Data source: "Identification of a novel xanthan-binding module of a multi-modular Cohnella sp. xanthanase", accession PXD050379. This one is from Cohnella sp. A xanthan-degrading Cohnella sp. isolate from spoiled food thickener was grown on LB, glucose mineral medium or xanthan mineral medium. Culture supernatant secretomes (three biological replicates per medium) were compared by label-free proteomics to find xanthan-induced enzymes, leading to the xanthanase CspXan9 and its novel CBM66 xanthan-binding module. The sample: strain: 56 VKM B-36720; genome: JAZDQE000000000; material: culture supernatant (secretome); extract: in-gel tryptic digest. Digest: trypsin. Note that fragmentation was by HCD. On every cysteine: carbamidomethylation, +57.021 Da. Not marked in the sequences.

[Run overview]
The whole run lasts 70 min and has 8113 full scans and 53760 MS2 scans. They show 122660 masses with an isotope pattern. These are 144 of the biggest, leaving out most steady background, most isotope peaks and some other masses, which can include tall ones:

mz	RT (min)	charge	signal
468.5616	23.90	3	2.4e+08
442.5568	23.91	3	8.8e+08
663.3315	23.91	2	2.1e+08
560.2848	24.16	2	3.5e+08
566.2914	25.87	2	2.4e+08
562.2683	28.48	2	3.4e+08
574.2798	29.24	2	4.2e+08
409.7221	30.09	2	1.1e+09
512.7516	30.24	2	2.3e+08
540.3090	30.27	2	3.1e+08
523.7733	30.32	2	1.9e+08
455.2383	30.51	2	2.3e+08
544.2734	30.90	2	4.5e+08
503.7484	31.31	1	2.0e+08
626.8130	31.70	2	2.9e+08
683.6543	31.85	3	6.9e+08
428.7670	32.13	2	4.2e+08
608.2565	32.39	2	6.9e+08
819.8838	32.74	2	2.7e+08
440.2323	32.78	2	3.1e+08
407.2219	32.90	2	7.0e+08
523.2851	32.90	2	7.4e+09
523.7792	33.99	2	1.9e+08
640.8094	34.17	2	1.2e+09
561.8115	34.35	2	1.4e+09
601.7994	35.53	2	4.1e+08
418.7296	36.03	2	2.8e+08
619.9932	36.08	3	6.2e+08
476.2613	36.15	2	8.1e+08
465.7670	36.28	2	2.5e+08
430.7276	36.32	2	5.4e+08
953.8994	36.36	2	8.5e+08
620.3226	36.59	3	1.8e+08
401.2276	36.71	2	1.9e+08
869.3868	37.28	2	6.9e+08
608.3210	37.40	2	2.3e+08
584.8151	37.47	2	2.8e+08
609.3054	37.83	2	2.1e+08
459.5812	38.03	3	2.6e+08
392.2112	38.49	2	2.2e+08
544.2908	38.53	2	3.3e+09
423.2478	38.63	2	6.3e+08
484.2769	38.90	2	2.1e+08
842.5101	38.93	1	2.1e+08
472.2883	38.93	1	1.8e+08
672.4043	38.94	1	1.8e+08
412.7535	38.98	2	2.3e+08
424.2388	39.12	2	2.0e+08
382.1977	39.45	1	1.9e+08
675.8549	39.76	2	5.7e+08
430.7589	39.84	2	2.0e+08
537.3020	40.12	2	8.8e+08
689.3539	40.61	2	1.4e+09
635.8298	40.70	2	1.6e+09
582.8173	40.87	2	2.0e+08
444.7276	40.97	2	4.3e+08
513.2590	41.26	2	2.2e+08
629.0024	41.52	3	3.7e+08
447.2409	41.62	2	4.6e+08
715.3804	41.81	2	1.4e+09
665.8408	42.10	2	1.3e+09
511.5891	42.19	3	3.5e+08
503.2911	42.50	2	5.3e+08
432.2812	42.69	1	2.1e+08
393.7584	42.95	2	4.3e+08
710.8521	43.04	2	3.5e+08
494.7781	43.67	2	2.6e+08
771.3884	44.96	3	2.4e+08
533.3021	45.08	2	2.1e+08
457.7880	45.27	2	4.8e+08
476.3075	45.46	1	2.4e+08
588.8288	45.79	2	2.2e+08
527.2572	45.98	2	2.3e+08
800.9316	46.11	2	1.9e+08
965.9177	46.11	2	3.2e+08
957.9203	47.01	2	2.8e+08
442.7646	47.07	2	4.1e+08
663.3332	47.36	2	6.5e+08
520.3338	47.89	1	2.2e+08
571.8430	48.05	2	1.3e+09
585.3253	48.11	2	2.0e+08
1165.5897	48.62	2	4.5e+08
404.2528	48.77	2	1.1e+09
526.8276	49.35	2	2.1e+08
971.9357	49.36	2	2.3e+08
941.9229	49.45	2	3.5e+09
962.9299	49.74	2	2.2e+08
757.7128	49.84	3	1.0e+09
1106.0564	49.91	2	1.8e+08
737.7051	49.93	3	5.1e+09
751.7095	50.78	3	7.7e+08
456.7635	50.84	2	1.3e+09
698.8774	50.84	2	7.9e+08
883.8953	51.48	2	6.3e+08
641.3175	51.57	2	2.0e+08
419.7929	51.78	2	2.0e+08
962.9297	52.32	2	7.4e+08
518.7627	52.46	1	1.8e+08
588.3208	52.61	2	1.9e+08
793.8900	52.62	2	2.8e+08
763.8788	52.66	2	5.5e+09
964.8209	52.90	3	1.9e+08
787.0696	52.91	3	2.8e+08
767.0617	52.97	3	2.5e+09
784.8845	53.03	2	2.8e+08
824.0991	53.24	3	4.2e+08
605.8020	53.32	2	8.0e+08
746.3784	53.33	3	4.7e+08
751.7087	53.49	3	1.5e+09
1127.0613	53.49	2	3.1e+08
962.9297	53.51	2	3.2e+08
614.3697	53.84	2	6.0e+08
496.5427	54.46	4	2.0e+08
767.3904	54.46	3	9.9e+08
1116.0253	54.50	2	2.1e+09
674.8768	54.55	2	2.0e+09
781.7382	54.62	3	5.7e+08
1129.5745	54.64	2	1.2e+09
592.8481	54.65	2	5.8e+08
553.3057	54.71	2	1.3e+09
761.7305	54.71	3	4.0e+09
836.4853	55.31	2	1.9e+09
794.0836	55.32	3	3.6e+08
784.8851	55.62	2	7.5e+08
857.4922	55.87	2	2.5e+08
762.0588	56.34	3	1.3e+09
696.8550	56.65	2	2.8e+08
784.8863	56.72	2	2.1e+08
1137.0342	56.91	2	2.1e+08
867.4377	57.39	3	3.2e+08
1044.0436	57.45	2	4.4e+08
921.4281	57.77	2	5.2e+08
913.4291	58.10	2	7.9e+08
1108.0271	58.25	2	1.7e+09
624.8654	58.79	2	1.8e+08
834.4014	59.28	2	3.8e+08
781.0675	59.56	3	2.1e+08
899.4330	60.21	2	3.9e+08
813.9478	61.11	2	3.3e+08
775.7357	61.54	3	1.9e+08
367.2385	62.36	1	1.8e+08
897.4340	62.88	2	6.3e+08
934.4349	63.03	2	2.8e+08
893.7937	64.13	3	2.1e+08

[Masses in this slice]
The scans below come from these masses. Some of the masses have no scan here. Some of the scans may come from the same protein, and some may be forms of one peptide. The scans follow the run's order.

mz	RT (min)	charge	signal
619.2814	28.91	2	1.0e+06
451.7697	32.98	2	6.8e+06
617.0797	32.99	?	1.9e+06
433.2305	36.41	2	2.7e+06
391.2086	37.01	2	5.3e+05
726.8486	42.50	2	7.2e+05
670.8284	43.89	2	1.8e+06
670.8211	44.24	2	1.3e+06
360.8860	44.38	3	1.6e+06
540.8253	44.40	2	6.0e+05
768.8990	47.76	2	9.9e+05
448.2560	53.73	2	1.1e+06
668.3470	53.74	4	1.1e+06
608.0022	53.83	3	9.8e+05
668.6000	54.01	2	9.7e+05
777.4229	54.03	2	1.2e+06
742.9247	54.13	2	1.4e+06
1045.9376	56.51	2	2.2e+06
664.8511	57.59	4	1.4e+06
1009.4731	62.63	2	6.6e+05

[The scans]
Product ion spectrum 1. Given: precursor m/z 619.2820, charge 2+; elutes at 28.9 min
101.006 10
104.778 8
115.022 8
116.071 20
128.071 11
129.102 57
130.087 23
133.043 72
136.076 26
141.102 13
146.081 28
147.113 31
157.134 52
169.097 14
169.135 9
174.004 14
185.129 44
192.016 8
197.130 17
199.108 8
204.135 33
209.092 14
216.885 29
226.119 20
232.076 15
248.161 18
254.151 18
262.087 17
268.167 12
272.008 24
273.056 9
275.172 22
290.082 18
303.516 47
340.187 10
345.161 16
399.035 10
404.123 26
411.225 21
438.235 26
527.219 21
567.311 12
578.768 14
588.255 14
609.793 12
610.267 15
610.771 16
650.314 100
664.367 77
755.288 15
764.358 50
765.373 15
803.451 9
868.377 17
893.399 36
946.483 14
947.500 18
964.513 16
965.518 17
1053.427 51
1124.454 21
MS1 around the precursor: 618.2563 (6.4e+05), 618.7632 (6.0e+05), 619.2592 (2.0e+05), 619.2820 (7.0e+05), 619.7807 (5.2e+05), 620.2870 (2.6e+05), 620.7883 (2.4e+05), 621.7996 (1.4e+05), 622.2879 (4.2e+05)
Potential peptides:
1. LACENPDYAGK	99%
Source protein: catalase (DFP98_13060, A0A3D9IFL3, Cohnella phaseoli)
Explained peaks:
- 147.113: y1
- 204.135: y2
- 275.172: y3
- 438.235: y4
- 650.314: y6
- 764.358: y7
- 893.399: y8
- 1053.427: y9
- 527.219: y9++
- 185.129: b2
- 345.161: b3
- 129.102: y1-H2O
- 130.087: y1-NH3
- 157.134: a2
- 610.267: parent-H2O++
- 610.771: parent-NH3++
- 232.076: int. AC
- 262.087: int. CE-CO
- 290.082: int. CE
- 404.123: int. CEN
- 133.043: C(cam) immonium
- 136.076: Y immonium

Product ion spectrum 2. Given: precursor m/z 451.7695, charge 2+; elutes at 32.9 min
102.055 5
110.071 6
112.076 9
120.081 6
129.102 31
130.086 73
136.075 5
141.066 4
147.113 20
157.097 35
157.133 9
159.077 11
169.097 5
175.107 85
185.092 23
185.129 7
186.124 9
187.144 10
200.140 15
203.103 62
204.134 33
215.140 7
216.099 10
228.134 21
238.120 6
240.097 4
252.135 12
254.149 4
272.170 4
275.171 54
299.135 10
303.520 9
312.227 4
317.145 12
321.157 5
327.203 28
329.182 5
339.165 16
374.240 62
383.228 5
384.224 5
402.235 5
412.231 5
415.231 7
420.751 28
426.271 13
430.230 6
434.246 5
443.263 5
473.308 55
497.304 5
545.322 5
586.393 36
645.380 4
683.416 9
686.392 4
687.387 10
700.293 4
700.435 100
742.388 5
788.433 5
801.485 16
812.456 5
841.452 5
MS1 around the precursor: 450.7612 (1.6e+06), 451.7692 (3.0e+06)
Potential peptides:
1. TTNLVVAGK	99%
Source protein: Adenosylhomocysteinase (ahcY, A0ABT6TKW8, Cohnella hashimotonis)
Explained peaks:
- 147.113: y1
- 204.134: y2
- 275.171: y3
- 374.240: y4
- 473.308: y5
- 586.393: y6
- 700.435: y7
- 801.485: y8
- 203.103: b2
- 317.145: b3
- 430.230: b4
- 129.102: y1-H2O
- 130.086: y1-NH3
- 186.124: y2-H2O
- 185.092: b2-H2O
- 299.135: b3-H2O
- 175.107: a2
- 402.235: a4
- 200.140: int. NL-CO
- 216.099: int. TN
- 228.134: int. NL
- 312.227: int. LVV
- 327.203: int. NLV
- 329.182: int. TNL
- 426.271: int. NLVV

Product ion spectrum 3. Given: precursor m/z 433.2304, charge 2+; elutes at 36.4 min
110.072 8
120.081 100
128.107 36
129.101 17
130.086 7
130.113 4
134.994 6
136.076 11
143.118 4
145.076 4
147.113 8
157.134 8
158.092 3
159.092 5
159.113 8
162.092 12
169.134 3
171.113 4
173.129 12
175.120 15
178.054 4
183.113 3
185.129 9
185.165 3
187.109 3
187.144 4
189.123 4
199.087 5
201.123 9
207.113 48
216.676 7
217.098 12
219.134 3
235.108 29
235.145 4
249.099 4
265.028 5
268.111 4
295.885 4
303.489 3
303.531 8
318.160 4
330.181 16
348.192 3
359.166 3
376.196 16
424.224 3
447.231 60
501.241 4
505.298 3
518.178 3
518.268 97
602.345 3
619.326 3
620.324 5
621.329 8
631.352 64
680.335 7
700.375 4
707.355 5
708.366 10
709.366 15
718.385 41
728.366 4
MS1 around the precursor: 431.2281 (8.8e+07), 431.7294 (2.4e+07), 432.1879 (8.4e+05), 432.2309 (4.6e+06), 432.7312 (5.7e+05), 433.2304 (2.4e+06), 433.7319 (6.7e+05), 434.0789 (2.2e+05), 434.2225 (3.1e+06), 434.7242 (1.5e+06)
Potential peptides:
1. FSLAASNR	99%
Source protein: catalase (DFP98_13060, A0A3D9IFL3, Cohnella phaseoli)
Explained peaks:
- 175.120: y1
- 376.196: y3
- 447.231: y4
- 518.268: y5
- 631.352: y6
- 718.385: y7
- 235.108: b2
- 348.192: b3
- 158.092: y1-NH3
- 359.166: y3-NH3
- 501.241: y5-NH3
- 700.375: y7-H2O
- 217.098: b2-H2O
- 330.181: b3-H2O
- 207.113: a2
- 424.224: parent-H2O++
- 157.134: int. LA-CO
- 173.129: int. SL-CO
- 183.113: int. SL-H2O
- 185.129: int. LA
- 201.123: int. SL
- 120.081: F immonium

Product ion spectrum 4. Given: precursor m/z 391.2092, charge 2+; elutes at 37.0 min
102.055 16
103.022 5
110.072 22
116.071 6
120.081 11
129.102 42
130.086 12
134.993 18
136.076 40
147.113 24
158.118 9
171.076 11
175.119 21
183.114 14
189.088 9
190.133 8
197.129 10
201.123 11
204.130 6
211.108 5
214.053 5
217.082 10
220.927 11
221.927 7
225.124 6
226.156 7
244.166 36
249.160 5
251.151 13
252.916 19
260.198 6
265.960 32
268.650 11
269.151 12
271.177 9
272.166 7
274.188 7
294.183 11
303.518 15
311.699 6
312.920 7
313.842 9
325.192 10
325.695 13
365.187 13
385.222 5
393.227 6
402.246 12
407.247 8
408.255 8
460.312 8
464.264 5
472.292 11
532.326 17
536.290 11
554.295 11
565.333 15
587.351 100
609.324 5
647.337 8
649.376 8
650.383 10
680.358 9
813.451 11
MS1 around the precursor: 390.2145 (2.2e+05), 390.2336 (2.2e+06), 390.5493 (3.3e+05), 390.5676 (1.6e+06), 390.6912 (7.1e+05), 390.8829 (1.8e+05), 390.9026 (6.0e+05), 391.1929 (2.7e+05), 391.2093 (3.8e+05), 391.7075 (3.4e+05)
Potential peptides:
1. TDSLAFK	90%
Source protein: Phosphatidylglycerol--prolipoprotein diacylglyceryl transferase (lgt, A0A3D9I6X0, Cohnella phaseoli)
Explained peaks:
- 147.113: y1
- 294.183: y2
- 565.333: y5
- 680.358: y6
- 217.082: b2
- 129.102: y1-H2O
- 130.086: y1-NH3
- 189.088: a2
- 120.081: F immonium

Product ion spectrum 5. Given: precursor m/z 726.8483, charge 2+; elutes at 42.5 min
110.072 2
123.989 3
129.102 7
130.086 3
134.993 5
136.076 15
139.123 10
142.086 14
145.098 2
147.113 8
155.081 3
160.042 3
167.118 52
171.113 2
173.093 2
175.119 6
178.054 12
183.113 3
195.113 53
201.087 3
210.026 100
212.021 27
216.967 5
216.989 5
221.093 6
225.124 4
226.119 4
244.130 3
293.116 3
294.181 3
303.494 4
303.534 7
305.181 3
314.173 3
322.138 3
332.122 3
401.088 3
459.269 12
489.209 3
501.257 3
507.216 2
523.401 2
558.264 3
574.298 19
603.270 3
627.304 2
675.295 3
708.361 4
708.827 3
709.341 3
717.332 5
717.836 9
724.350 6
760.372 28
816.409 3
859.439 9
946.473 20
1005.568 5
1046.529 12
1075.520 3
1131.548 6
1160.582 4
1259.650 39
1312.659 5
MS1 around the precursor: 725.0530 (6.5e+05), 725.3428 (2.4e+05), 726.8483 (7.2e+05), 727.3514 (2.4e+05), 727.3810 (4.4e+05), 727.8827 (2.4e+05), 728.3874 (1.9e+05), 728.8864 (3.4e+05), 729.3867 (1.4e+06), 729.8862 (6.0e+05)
Potential peptides:
1. YGTGQSVWDGINR	99%
Source protein: Adenosylhomocysteinase (ahcY, A0ABT6TKW8, Cohnella hashimotonis)
Explained peaks:
- 175.119: y1
- 459.269: y4
- 574.298: y5
- 760.372: y6
- 859.439: y7
- 946.473: y8
- 1131.548: y10
- 221.093: b2
- 322.138: b3
- 507.216: b5
- 489.209: b5-H2O
- 717.836: parent-H2O++
- 136.076: Y immonium

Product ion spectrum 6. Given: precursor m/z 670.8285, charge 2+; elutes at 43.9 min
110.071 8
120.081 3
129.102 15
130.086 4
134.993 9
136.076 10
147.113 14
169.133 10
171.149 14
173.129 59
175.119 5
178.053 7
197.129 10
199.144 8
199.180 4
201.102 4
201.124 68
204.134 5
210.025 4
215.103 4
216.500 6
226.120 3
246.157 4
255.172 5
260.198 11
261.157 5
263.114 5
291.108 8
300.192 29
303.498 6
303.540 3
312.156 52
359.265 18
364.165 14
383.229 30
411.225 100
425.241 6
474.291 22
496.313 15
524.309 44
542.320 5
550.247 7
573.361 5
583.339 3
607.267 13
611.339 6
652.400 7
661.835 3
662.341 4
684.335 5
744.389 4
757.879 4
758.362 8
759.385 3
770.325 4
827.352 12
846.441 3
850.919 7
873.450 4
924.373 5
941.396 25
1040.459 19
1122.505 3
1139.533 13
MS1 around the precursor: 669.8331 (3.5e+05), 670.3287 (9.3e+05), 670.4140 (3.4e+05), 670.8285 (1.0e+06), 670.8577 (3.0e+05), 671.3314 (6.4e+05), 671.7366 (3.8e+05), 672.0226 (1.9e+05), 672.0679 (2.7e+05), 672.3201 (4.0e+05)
Potential peptides:
1. TVVVNGYGWCGK with an M+1 precursor	99%
Source protein: Adenosylhomocysteinase (ahcY, A0ABT6TKW8, Cohnella hashimotonis)
Explained peaks:
- 147.113: y1
- 204.134: y2
- 364.165: y3
- 550.247: y4
- 607.267: y5
- 770.325: y6
- 827.352: y7
- 941.396: y8
- 1040.459: y9
- 1139.533: y10
- 201.124: b2
- 300.192: b3
- 129.102: y1-H2O
- 130.086: y1-NH3
- 924.373: y8-NH3
- 1122.505: y10-NH3
- 173.129: a2
- 136.076: Y immonium

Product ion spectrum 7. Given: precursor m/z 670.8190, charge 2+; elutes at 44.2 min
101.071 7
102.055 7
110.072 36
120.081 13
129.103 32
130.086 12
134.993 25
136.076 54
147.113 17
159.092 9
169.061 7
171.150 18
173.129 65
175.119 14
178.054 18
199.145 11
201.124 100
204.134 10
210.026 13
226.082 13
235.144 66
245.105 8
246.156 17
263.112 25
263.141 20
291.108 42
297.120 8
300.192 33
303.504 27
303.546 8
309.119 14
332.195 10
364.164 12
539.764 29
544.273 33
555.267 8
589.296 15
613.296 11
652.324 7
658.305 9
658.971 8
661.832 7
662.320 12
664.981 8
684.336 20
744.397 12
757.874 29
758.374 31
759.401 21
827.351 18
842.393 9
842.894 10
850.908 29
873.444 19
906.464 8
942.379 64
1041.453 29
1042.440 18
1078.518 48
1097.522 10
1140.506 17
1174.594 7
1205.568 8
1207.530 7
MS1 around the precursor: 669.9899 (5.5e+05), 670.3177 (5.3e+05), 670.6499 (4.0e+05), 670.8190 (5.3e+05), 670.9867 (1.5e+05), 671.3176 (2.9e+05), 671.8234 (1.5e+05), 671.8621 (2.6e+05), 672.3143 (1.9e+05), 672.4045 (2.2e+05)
Potential peptides:
1. TVVVN(deam)GYGWCGK	99%
Source protein: Adenosylhomocysteinase (ahcY, A0ABT6TKW8, Cohnella hashimotonis)
Explained peaks:
- 147.113: y1
- 204.134: y2
- 364.164: y3
- 827.351: y7
- 942.379: y8
- 1041.453: y9
- 1140.506: y10
- 201.124: b2
- 300.192: b3
- 129.103: y1-H2O
- 130.086: y1-NH3
- 173.129: a2
- 136.076: Y immonium
- 159.092: W immonium

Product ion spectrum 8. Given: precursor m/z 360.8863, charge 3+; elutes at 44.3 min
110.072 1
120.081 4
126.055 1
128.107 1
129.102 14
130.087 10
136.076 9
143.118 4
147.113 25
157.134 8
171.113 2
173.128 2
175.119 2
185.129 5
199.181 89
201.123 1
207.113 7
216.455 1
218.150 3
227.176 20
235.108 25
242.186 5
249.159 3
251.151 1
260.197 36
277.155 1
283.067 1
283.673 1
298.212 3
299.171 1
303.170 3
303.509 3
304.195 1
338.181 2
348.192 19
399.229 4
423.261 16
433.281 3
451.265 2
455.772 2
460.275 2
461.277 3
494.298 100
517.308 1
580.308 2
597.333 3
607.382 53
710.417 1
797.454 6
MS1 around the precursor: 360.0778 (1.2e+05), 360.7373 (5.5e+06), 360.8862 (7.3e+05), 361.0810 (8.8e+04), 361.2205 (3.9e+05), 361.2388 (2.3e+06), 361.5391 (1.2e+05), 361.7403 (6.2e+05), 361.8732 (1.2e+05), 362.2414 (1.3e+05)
Potential peptides:
1. VAISLHLEAK	90%
Source protein: Adenosylhomocysteinase (ahcY, A0ABT6TKW8, Cohnella hashimotonis)
Explained peaks:
- 147.113: y1
- 218.150: y2
- 460.275: y4
- 597.333: y5
- 299.171: y5++
- 710.417: y6
- 797.454: y7
- 399.229: y7++
- 455.772: y8++
- 171.113: b2
- 129.102: y1-H2O
- 130.087: y1-NH3
- 201.123: y2-NH3
- 580.308: y5-NH3
- 143.118: a2
- 110.072: H immonium

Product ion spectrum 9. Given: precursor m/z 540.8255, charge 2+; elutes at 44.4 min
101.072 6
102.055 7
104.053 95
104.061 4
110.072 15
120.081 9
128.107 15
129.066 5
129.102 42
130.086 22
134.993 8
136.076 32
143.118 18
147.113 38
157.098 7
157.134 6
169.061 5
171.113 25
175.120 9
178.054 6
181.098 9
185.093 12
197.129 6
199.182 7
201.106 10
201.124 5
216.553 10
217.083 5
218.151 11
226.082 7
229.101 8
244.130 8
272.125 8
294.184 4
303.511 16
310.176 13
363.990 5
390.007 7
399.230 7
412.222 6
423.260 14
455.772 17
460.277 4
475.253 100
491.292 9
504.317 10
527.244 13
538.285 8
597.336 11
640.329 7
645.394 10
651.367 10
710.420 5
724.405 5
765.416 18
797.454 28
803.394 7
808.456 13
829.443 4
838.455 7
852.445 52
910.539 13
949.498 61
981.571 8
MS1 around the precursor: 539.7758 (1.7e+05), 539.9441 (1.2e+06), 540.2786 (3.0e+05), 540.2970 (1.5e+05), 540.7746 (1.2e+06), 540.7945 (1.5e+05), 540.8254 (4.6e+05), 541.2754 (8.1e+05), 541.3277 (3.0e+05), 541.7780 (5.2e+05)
Same neutral mass as scan 8, in a different charge state and at about the same time. Recurring here: that scan's y1, y2, y4, y5, y6, y7, y7++ and y8++.
Potential peptides:
1. VAISLHLEAK	99%
Source protein: Adenosylhomocysteinase (ahcY, A0ABT6TKW8, Cohnella hashimotonis)
Explained peaks:
- 147.113: y1
- 218.151: y2
- 460.277: y4
- 597.336: y5
- 710.420: y6
- 797.454: y7
- 399.230: y7++
- 910.539: y8
- 455.772: y8++
- 981.571: y9
- 491.292: y9++
- 171.113: b2
- 129.102: y1-H2O
- 130.086: y1-NH3
- 201.124: y2-NH3
- 143.118: a2
- 102.055: E immonium
- 110.072: H immonium

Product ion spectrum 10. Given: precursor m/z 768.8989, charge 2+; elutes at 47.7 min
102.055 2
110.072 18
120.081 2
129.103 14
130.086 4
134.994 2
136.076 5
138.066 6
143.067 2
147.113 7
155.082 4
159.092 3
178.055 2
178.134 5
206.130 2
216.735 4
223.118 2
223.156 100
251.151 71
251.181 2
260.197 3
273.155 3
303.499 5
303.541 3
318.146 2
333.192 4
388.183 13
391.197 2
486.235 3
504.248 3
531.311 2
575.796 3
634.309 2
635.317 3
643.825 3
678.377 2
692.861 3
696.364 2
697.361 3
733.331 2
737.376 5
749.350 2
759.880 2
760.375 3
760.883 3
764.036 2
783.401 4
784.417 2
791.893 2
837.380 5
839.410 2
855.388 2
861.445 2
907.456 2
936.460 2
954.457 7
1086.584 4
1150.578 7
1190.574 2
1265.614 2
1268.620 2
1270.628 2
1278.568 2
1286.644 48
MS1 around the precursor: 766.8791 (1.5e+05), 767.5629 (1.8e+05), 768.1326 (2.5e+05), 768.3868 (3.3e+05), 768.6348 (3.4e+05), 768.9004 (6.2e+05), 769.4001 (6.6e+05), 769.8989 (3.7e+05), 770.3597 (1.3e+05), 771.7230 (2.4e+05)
Potential peptides:
1. HIPGYSVSTYVWK	65%
Source protein: catalase (DFP98_13060, A0A3D9IFL3, Cohnella phaseoli), if the peptide is right
Explained peaks:
- 147.113: y1
- 333.192: y2
- 783.401: y6
- 1286.644: y11
- 643.825: y11++
- 251.151: b2
- 129.103: y1-H2O
- 130.086: y1-NH3
- 635.317: y11-NH3++
- 223.156: a2
- 155.082: int. PG
- 318.146: int. PGY
- 504.248: int. PGYSV
- 110.072: H immonium
- 136.076: Y immonium
- 159.092: W immonium

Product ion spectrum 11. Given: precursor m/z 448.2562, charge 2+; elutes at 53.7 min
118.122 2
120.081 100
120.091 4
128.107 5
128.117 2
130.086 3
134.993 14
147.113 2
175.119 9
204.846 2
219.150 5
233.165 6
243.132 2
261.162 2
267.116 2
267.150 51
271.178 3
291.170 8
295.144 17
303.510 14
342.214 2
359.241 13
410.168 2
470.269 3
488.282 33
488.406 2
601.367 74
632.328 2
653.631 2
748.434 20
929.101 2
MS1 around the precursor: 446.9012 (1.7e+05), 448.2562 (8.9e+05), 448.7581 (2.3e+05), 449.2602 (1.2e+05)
Potential peptides:
1. FFIEALR	90%
Source protein: Phosphatidylglycerol--prolipoprotein diacylglyceryl transferase (lgt, A0A3D9I6X0, Cohnella phaseoli)
Explained peaks:
- 175.119: y1
- 359.241: y3
- 488.282: y4
- 601.367: y5
- 748.434: y6
- 295.144: b2
- 271.178: y2-NH3
- 342.214: y3-NH3
- 470.269: y4-H2O
- 267.150: a2
- 233.165: int. FI-CO
- 243.132: int. IE
- 261.162: int. FI
- 120.081: F immonium

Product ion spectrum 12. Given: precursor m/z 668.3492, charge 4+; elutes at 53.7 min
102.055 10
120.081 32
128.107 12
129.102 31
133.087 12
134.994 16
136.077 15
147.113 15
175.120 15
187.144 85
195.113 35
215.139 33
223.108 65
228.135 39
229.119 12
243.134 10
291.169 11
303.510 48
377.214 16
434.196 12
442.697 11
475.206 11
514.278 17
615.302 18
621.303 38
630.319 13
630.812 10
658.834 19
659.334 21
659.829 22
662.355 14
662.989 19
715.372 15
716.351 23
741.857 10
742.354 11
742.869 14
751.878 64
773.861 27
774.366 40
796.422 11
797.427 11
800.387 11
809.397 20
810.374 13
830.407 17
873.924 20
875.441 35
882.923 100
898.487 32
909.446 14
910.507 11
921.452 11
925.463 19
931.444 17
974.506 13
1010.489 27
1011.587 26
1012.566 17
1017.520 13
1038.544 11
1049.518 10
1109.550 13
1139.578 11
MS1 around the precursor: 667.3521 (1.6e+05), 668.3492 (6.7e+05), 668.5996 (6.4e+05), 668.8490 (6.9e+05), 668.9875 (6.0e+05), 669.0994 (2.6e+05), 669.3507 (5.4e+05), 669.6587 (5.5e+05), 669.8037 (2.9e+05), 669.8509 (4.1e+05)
Potential peptides:
1. TLETKPDLIIDDGGDLVTM(ox)LHTTR	99%
Source protein: Adenosylhomocysteinase (ahcY, A0ABT6TKW8, Cohnella hashimotonis)
Explained peaks:
- 175.120: y1
- 377.214: y3
- 514.278: y4
- 875.441: y7
- 974.506: y8
- 630.319: y11++
- 658.834: y12++
- 716.351: y13++
- 773.861: y14++
- 830.407: y15++
- 1049.518: y19++
- 215.139: b2
- 898.487: b8
- 1011.587: b9
- 910.507: y8-CH4SO
- 187.144: a2
- 102.055: E immonium
- 659.334: y12++ iso1
- 774.366: y14++ iso1

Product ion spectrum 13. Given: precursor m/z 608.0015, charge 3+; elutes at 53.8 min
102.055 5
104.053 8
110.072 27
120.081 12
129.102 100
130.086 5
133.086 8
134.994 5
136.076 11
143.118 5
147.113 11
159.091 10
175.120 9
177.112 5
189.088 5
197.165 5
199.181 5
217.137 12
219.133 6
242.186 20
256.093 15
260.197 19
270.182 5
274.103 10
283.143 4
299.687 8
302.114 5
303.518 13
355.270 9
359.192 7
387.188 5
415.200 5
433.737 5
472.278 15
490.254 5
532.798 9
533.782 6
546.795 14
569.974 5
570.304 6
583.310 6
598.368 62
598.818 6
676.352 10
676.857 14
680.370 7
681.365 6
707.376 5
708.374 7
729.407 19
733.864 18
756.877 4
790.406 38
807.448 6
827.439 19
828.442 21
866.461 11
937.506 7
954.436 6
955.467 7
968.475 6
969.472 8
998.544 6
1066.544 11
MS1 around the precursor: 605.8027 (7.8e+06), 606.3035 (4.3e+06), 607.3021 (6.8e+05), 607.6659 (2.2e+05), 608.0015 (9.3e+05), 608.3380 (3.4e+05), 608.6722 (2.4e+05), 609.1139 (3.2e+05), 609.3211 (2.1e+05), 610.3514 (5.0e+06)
Potential peptides:
1. LKIDWVQ(deam)AHMPVLNR with an M+1 precursor	90%
Source protein: a variant or close relative of Adenosylhomocysteinase (ahcY, A0ABT6TKW8, Cohnella hashimotonis)
Explained peaks:
- 175.120: y1
- 598.368: y5
- 299.687: y5++
- 729.407: y6
- 866.461: y7
- 433.737: y7++
- 937.506: y8
- 1066.544: y9
- 533.782: y9++
- 583.310: y10++
- 676.352: y11++
- 733.864: y12++
- 790.406: y13++
- 569.974: y14+++
- 242.186: b2
- 355.270: b3
- 546.795: b9++
- 415.200: int. IDW
- 104.053: M immonium
- 110.072: H immonium
- 159.091: W immonium
- 570.304: y14+++ iso1
- 676.857: y11++ iso1

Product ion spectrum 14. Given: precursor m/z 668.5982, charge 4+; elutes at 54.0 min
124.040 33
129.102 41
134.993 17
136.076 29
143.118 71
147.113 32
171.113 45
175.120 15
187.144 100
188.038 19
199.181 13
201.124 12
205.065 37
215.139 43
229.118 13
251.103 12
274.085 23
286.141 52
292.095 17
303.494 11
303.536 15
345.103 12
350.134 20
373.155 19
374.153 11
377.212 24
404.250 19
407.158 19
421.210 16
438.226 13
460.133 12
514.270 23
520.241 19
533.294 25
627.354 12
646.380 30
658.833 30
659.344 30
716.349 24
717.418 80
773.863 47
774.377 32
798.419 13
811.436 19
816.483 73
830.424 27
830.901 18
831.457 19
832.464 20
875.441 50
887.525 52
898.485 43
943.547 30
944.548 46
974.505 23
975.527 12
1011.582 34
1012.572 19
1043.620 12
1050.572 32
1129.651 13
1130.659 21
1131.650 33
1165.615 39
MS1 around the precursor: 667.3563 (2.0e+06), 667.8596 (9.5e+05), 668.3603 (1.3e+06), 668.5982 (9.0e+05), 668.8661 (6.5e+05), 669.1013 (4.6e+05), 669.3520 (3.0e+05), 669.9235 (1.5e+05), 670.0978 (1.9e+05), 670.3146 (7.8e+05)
Potential peptides:
1. TLETKPDLIIDDGGDLVTM(ox)LHTTR with an M+1 precursor	99%
Source protein: Adenosylhomocysteinase (ahcY, A0ABT6TKW8, Cohnella hashimotonis)
Explained peaks:
- 175.120: y1
- 377.212: y3
- 514.270: y4
- 627.354: y5
- 875.441: y7
- 438.226: y7++
- 974.505: y8
- 658.833: y12++
- 716.349: y13++
- 773.863: y14++
- 215.139: b2
- 898.485: b8
- 1011.582: b9
- 187.144: a2
- 286.141: int. GDL
- 345.103: int. DDGG

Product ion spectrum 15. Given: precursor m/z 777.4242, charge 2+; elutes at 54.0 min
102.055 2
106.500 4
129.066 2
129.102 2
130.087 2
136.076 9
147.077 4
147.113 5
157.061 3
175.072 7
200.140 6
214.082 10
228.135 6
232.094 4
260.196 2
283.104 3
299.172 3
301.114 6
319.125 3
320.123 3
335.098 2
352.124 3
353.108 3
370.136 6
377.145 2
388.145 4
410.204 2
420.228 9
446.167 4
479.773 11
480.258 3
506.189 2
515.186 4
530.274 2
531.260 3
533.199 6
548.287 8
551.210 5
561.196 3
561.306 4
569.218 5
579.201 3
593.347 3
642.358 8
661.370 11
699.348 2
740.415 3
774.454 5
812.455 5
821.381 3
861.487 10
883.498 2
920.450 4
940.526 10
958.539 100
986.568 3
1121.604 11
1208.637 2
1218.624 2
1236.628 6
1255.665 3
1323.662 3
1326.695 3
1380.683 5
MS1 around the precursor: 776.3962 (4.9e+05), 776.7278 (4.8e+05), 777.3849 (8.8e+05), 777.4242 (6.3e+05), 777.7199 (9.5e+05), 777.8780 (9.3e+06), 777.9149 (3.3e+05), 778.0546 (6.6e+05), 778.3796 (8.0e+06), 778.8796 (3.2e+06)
Potential peptides:
1. NIASDLGAAVPELQR	60%
Source protein: catalase (DFP98_13060, A0A3D9IFL3, Cohnella phaseoli), if the peptide is right
Explained peaks:
- 642.358: y5
- 812.455: y7
- 883.498: y8
- 940.526: y9
- 1255.665: y12
- 1326.695: y13
- 228.135: b2
- 299.172: b3
- 200.140: a2
- 102.055: E immonium

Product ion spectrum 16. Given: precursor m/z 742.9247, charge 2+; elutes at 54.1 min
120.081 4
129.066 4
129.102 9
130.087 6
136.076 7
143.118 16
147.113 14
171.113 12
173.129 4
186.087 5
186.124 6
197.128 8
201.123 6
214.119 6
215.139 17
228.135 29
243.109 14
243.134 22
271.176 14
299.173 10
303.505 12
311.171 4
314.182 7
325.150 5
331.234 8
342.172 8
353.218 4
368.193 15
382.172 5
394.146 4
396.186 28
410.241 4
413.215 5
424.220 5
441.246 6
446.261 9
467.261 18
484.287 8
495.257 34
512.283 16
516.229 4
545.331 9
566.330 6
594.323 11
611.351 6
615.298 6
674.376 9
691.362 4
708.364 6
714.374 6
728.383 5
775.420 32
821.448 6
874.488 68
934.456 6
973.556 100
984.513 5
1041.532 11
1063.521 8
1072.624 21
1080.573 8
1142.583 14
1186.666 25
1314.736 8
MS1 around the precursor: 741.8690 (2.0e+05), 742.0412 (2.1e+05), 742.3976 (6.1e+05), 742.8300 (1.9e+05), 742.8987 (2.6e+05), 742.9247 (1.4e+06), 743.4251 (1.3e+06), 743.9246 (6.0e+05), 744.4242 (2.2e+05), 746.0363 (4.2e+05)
Potential peptides:
1. GLGANVVVTEVDAIK	99%
Source protein: Adenosylhomocysteinase (ahcY, A0ABT6TKW8, Cohnella hashimotonis)
Explained peaks:
- 147.113: y1
- 331.234: y3
- 446.261: y4
- 545.331: y5
- 674.376: y6
- 775.420: y7
- 874.488: y8
- 973.556: y9
- 1072.624: y10
- 1186.666: y11
- 1314.736: y13
- 171.113: b2
- 228.135: b3
- 299.173: b4
- 413.215: b5
- 512.283: b6
- 611.351: b7
- 129.102: y1-H2O
- 130.087: y1-NH3
- 396.186: b5-NH3
- 495.257: b6-NH3
- 594.323: b7-NH3
- 143.118: a2
- 271.176: a4
- 484.287: a6
- 129.066: int. GA
- 173.129: int. VT-CO
- 186.087: int. AN
- 186.124: int. NV-CO
- 201.123: int. VT
- 214.119: int. NV
- 243.109: int. GAN

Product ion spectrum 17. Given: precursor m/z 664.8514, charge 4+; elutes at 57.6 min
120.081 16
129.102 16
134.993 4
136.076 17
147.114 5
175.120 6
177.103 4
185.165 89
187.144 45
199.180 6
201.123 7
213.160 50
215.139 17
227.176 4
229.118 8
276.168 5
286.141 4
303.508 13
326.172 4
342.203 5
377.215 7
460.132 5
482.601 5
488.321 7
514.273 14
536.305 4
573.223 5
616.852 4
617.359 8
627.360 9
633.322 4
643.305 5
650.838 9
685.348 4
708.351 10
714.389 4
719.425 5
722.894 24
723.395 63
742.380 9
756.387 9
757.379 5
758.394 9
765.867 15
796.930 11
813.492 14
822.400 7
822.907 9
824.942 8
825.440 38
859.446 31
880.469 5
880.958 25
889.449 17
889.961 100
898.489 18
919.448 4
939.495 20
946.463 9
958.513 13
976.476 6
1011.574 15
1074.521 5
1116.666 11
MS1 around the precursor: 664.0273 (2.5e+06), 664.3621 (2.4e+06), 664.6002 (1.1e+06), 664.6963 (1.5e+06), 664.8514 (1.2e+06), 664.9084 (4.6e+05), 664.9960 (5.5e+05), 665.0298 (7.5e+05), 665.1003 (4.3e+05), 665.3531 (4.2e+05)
Potential peptides:
1. TLETKPDLIIDDGGDLVTMLHTTR with an M+2 precursor	99%
Source protein: Adenosylhomocysteinase (ahcY, A0ABT6TKW8, Cohnella hashimotonis)
Explained peaks:
- 175.120: y1
- 276.168: y2
- 377.215: y3
- 514.273: y4
- 627.360: y5
- 758.394: y6
- 859.446: y7
- 958.513: y8
- 536.305: y9++
- 650.838: y12++
- 708.351: y13++
- 765.867: y14++
- 822.400: y15++
- 215.139: b2
- 898.489: b8
- 1011.574: b9
- 326.172: b3-H2O
- 880.469: b8-H2O
- 889.961: b17-NH3++
- 187.144: a2
- 286.141: int. GDL
- 342.203: int. DLI
- 822.907: y15++ iso1

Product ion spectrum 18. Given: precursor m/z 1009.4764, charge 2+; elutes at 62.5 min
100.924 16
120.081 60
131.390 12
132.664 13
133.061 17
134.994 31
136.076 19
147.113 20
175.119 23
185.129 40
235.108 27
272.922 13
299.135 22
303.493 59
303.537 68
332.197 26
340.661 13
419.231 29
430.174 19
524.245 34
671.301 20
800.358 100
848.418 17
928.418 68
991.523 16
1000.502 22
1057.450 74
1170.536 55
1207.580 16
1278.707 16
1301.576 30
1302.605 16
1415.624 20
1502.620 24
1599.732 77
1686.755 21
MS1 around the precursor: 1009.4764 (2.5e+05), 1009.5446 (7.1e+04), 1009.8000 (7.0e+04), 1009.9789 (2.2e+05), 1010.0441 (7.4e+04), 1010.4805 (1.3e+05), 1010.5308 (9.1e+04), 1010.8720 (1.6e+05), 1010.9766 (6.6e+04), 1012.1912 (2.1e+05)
Potential peptides:
1. LAFSPSNMLEGAEFSFDR	99%
Source protein: catalase (DFP98_13060, A0A3D9IFL3, Cohnella phaseoli)
Explained peaks:
- 175.119: y1
- 524.245: y4
- 671.301: y5
- 800.358: y6
- 928.418: y8
- 1057.450: y9
- 1170.536: y10
- 1301.576: y11
- 1415.624: y12
- 1599.732: y14
- 1686.755: y15
- 185.129: b2
- 332.197: b3
- 419.231: b4
- 235.108: int. FS
- 299.135: int. PSN
- 430.174: int. PSNM
- 120.081: F immonium

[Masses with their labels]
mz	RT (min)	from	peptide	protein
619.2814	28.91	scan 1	LACENPDYAGK	catalase (A0A3D9IFL3)
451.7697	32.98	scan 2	TTNLVVAGK	ahcY
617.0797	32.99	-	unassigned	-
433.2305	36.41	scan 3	FSLAASNR	catalase (A0A3D9IFL3)
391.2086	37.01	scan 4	TDSLAFK	lgt
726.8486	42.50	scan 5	YGTGQSVWDGINR	ahcY
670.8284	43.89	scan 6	TVVVNGYGWCGK with an M+1 precursor	ahcY
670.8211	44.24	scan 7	TVVVN(deam)GYGWCGK	ahcY
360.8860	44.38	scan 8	VAISLHLEAK	ahcY
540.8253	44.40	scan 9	VAISLHLEAK	ahcY
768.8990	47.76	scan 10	HIPGYSVSTYVWK (uncertain)	catalase (A0A3D9IFL3), if the peptide is right
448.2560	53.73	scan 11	FFIEALR	lgt
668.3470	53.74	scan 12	TLETKPDLIIDDGGDLVTM(ox)LHTTR	ahcY
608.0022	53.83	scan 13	LKIDWVQ(deam)AHMPVLNR with an M+1 precursor	a variant or close relative of ahcY
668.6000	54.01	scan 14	TLETKPDLIIDDGGDLVTM(ox)LHTTR with an M+1 precursor	ahcY
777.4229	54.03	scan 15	NIASDLGAAVPELQR (uncertain)	catalase (A0A3D9IFL3), if the peptide is right
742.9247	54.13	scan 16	GLGANVVVTEVDAIK	ahcY
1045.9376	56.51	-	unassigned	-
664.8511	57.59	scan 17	TLETKPDLIIDDGGDLVTMLHTTR with an M+2 precursor	ahcY
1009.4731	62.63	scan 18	LAFSPSNMLEGAEFSFDR	catalase (A0A3D9IFL3)

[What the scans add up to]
- Scans 1, 3 and 18: 3 peptides of catalase (DFP98_13060, A0A3D9IFL3, Cohnella phaseoli). These scans cover residues 105-112, 245-255 and 324-341 of its 464 residues. Scans 10 and 15 may belong here too.
- Scans 2, 5, 6, 7, 8, 9, 12, 13, 14, 16 and 17: 7 peptides of Adenosylhomocysteinase (ahcY, A0ABT6TKW8, Cohnella hashimotonis) or of its close relatives.
- Scans 4 and 11: 2 peptides of Phosphatidylglycerol--prolipoprotein diacylglyceryl transferase (lgt, A0A3D9I6X0, Cohnella phaseoli). These scans cover residues 220-233 of its 351 residues.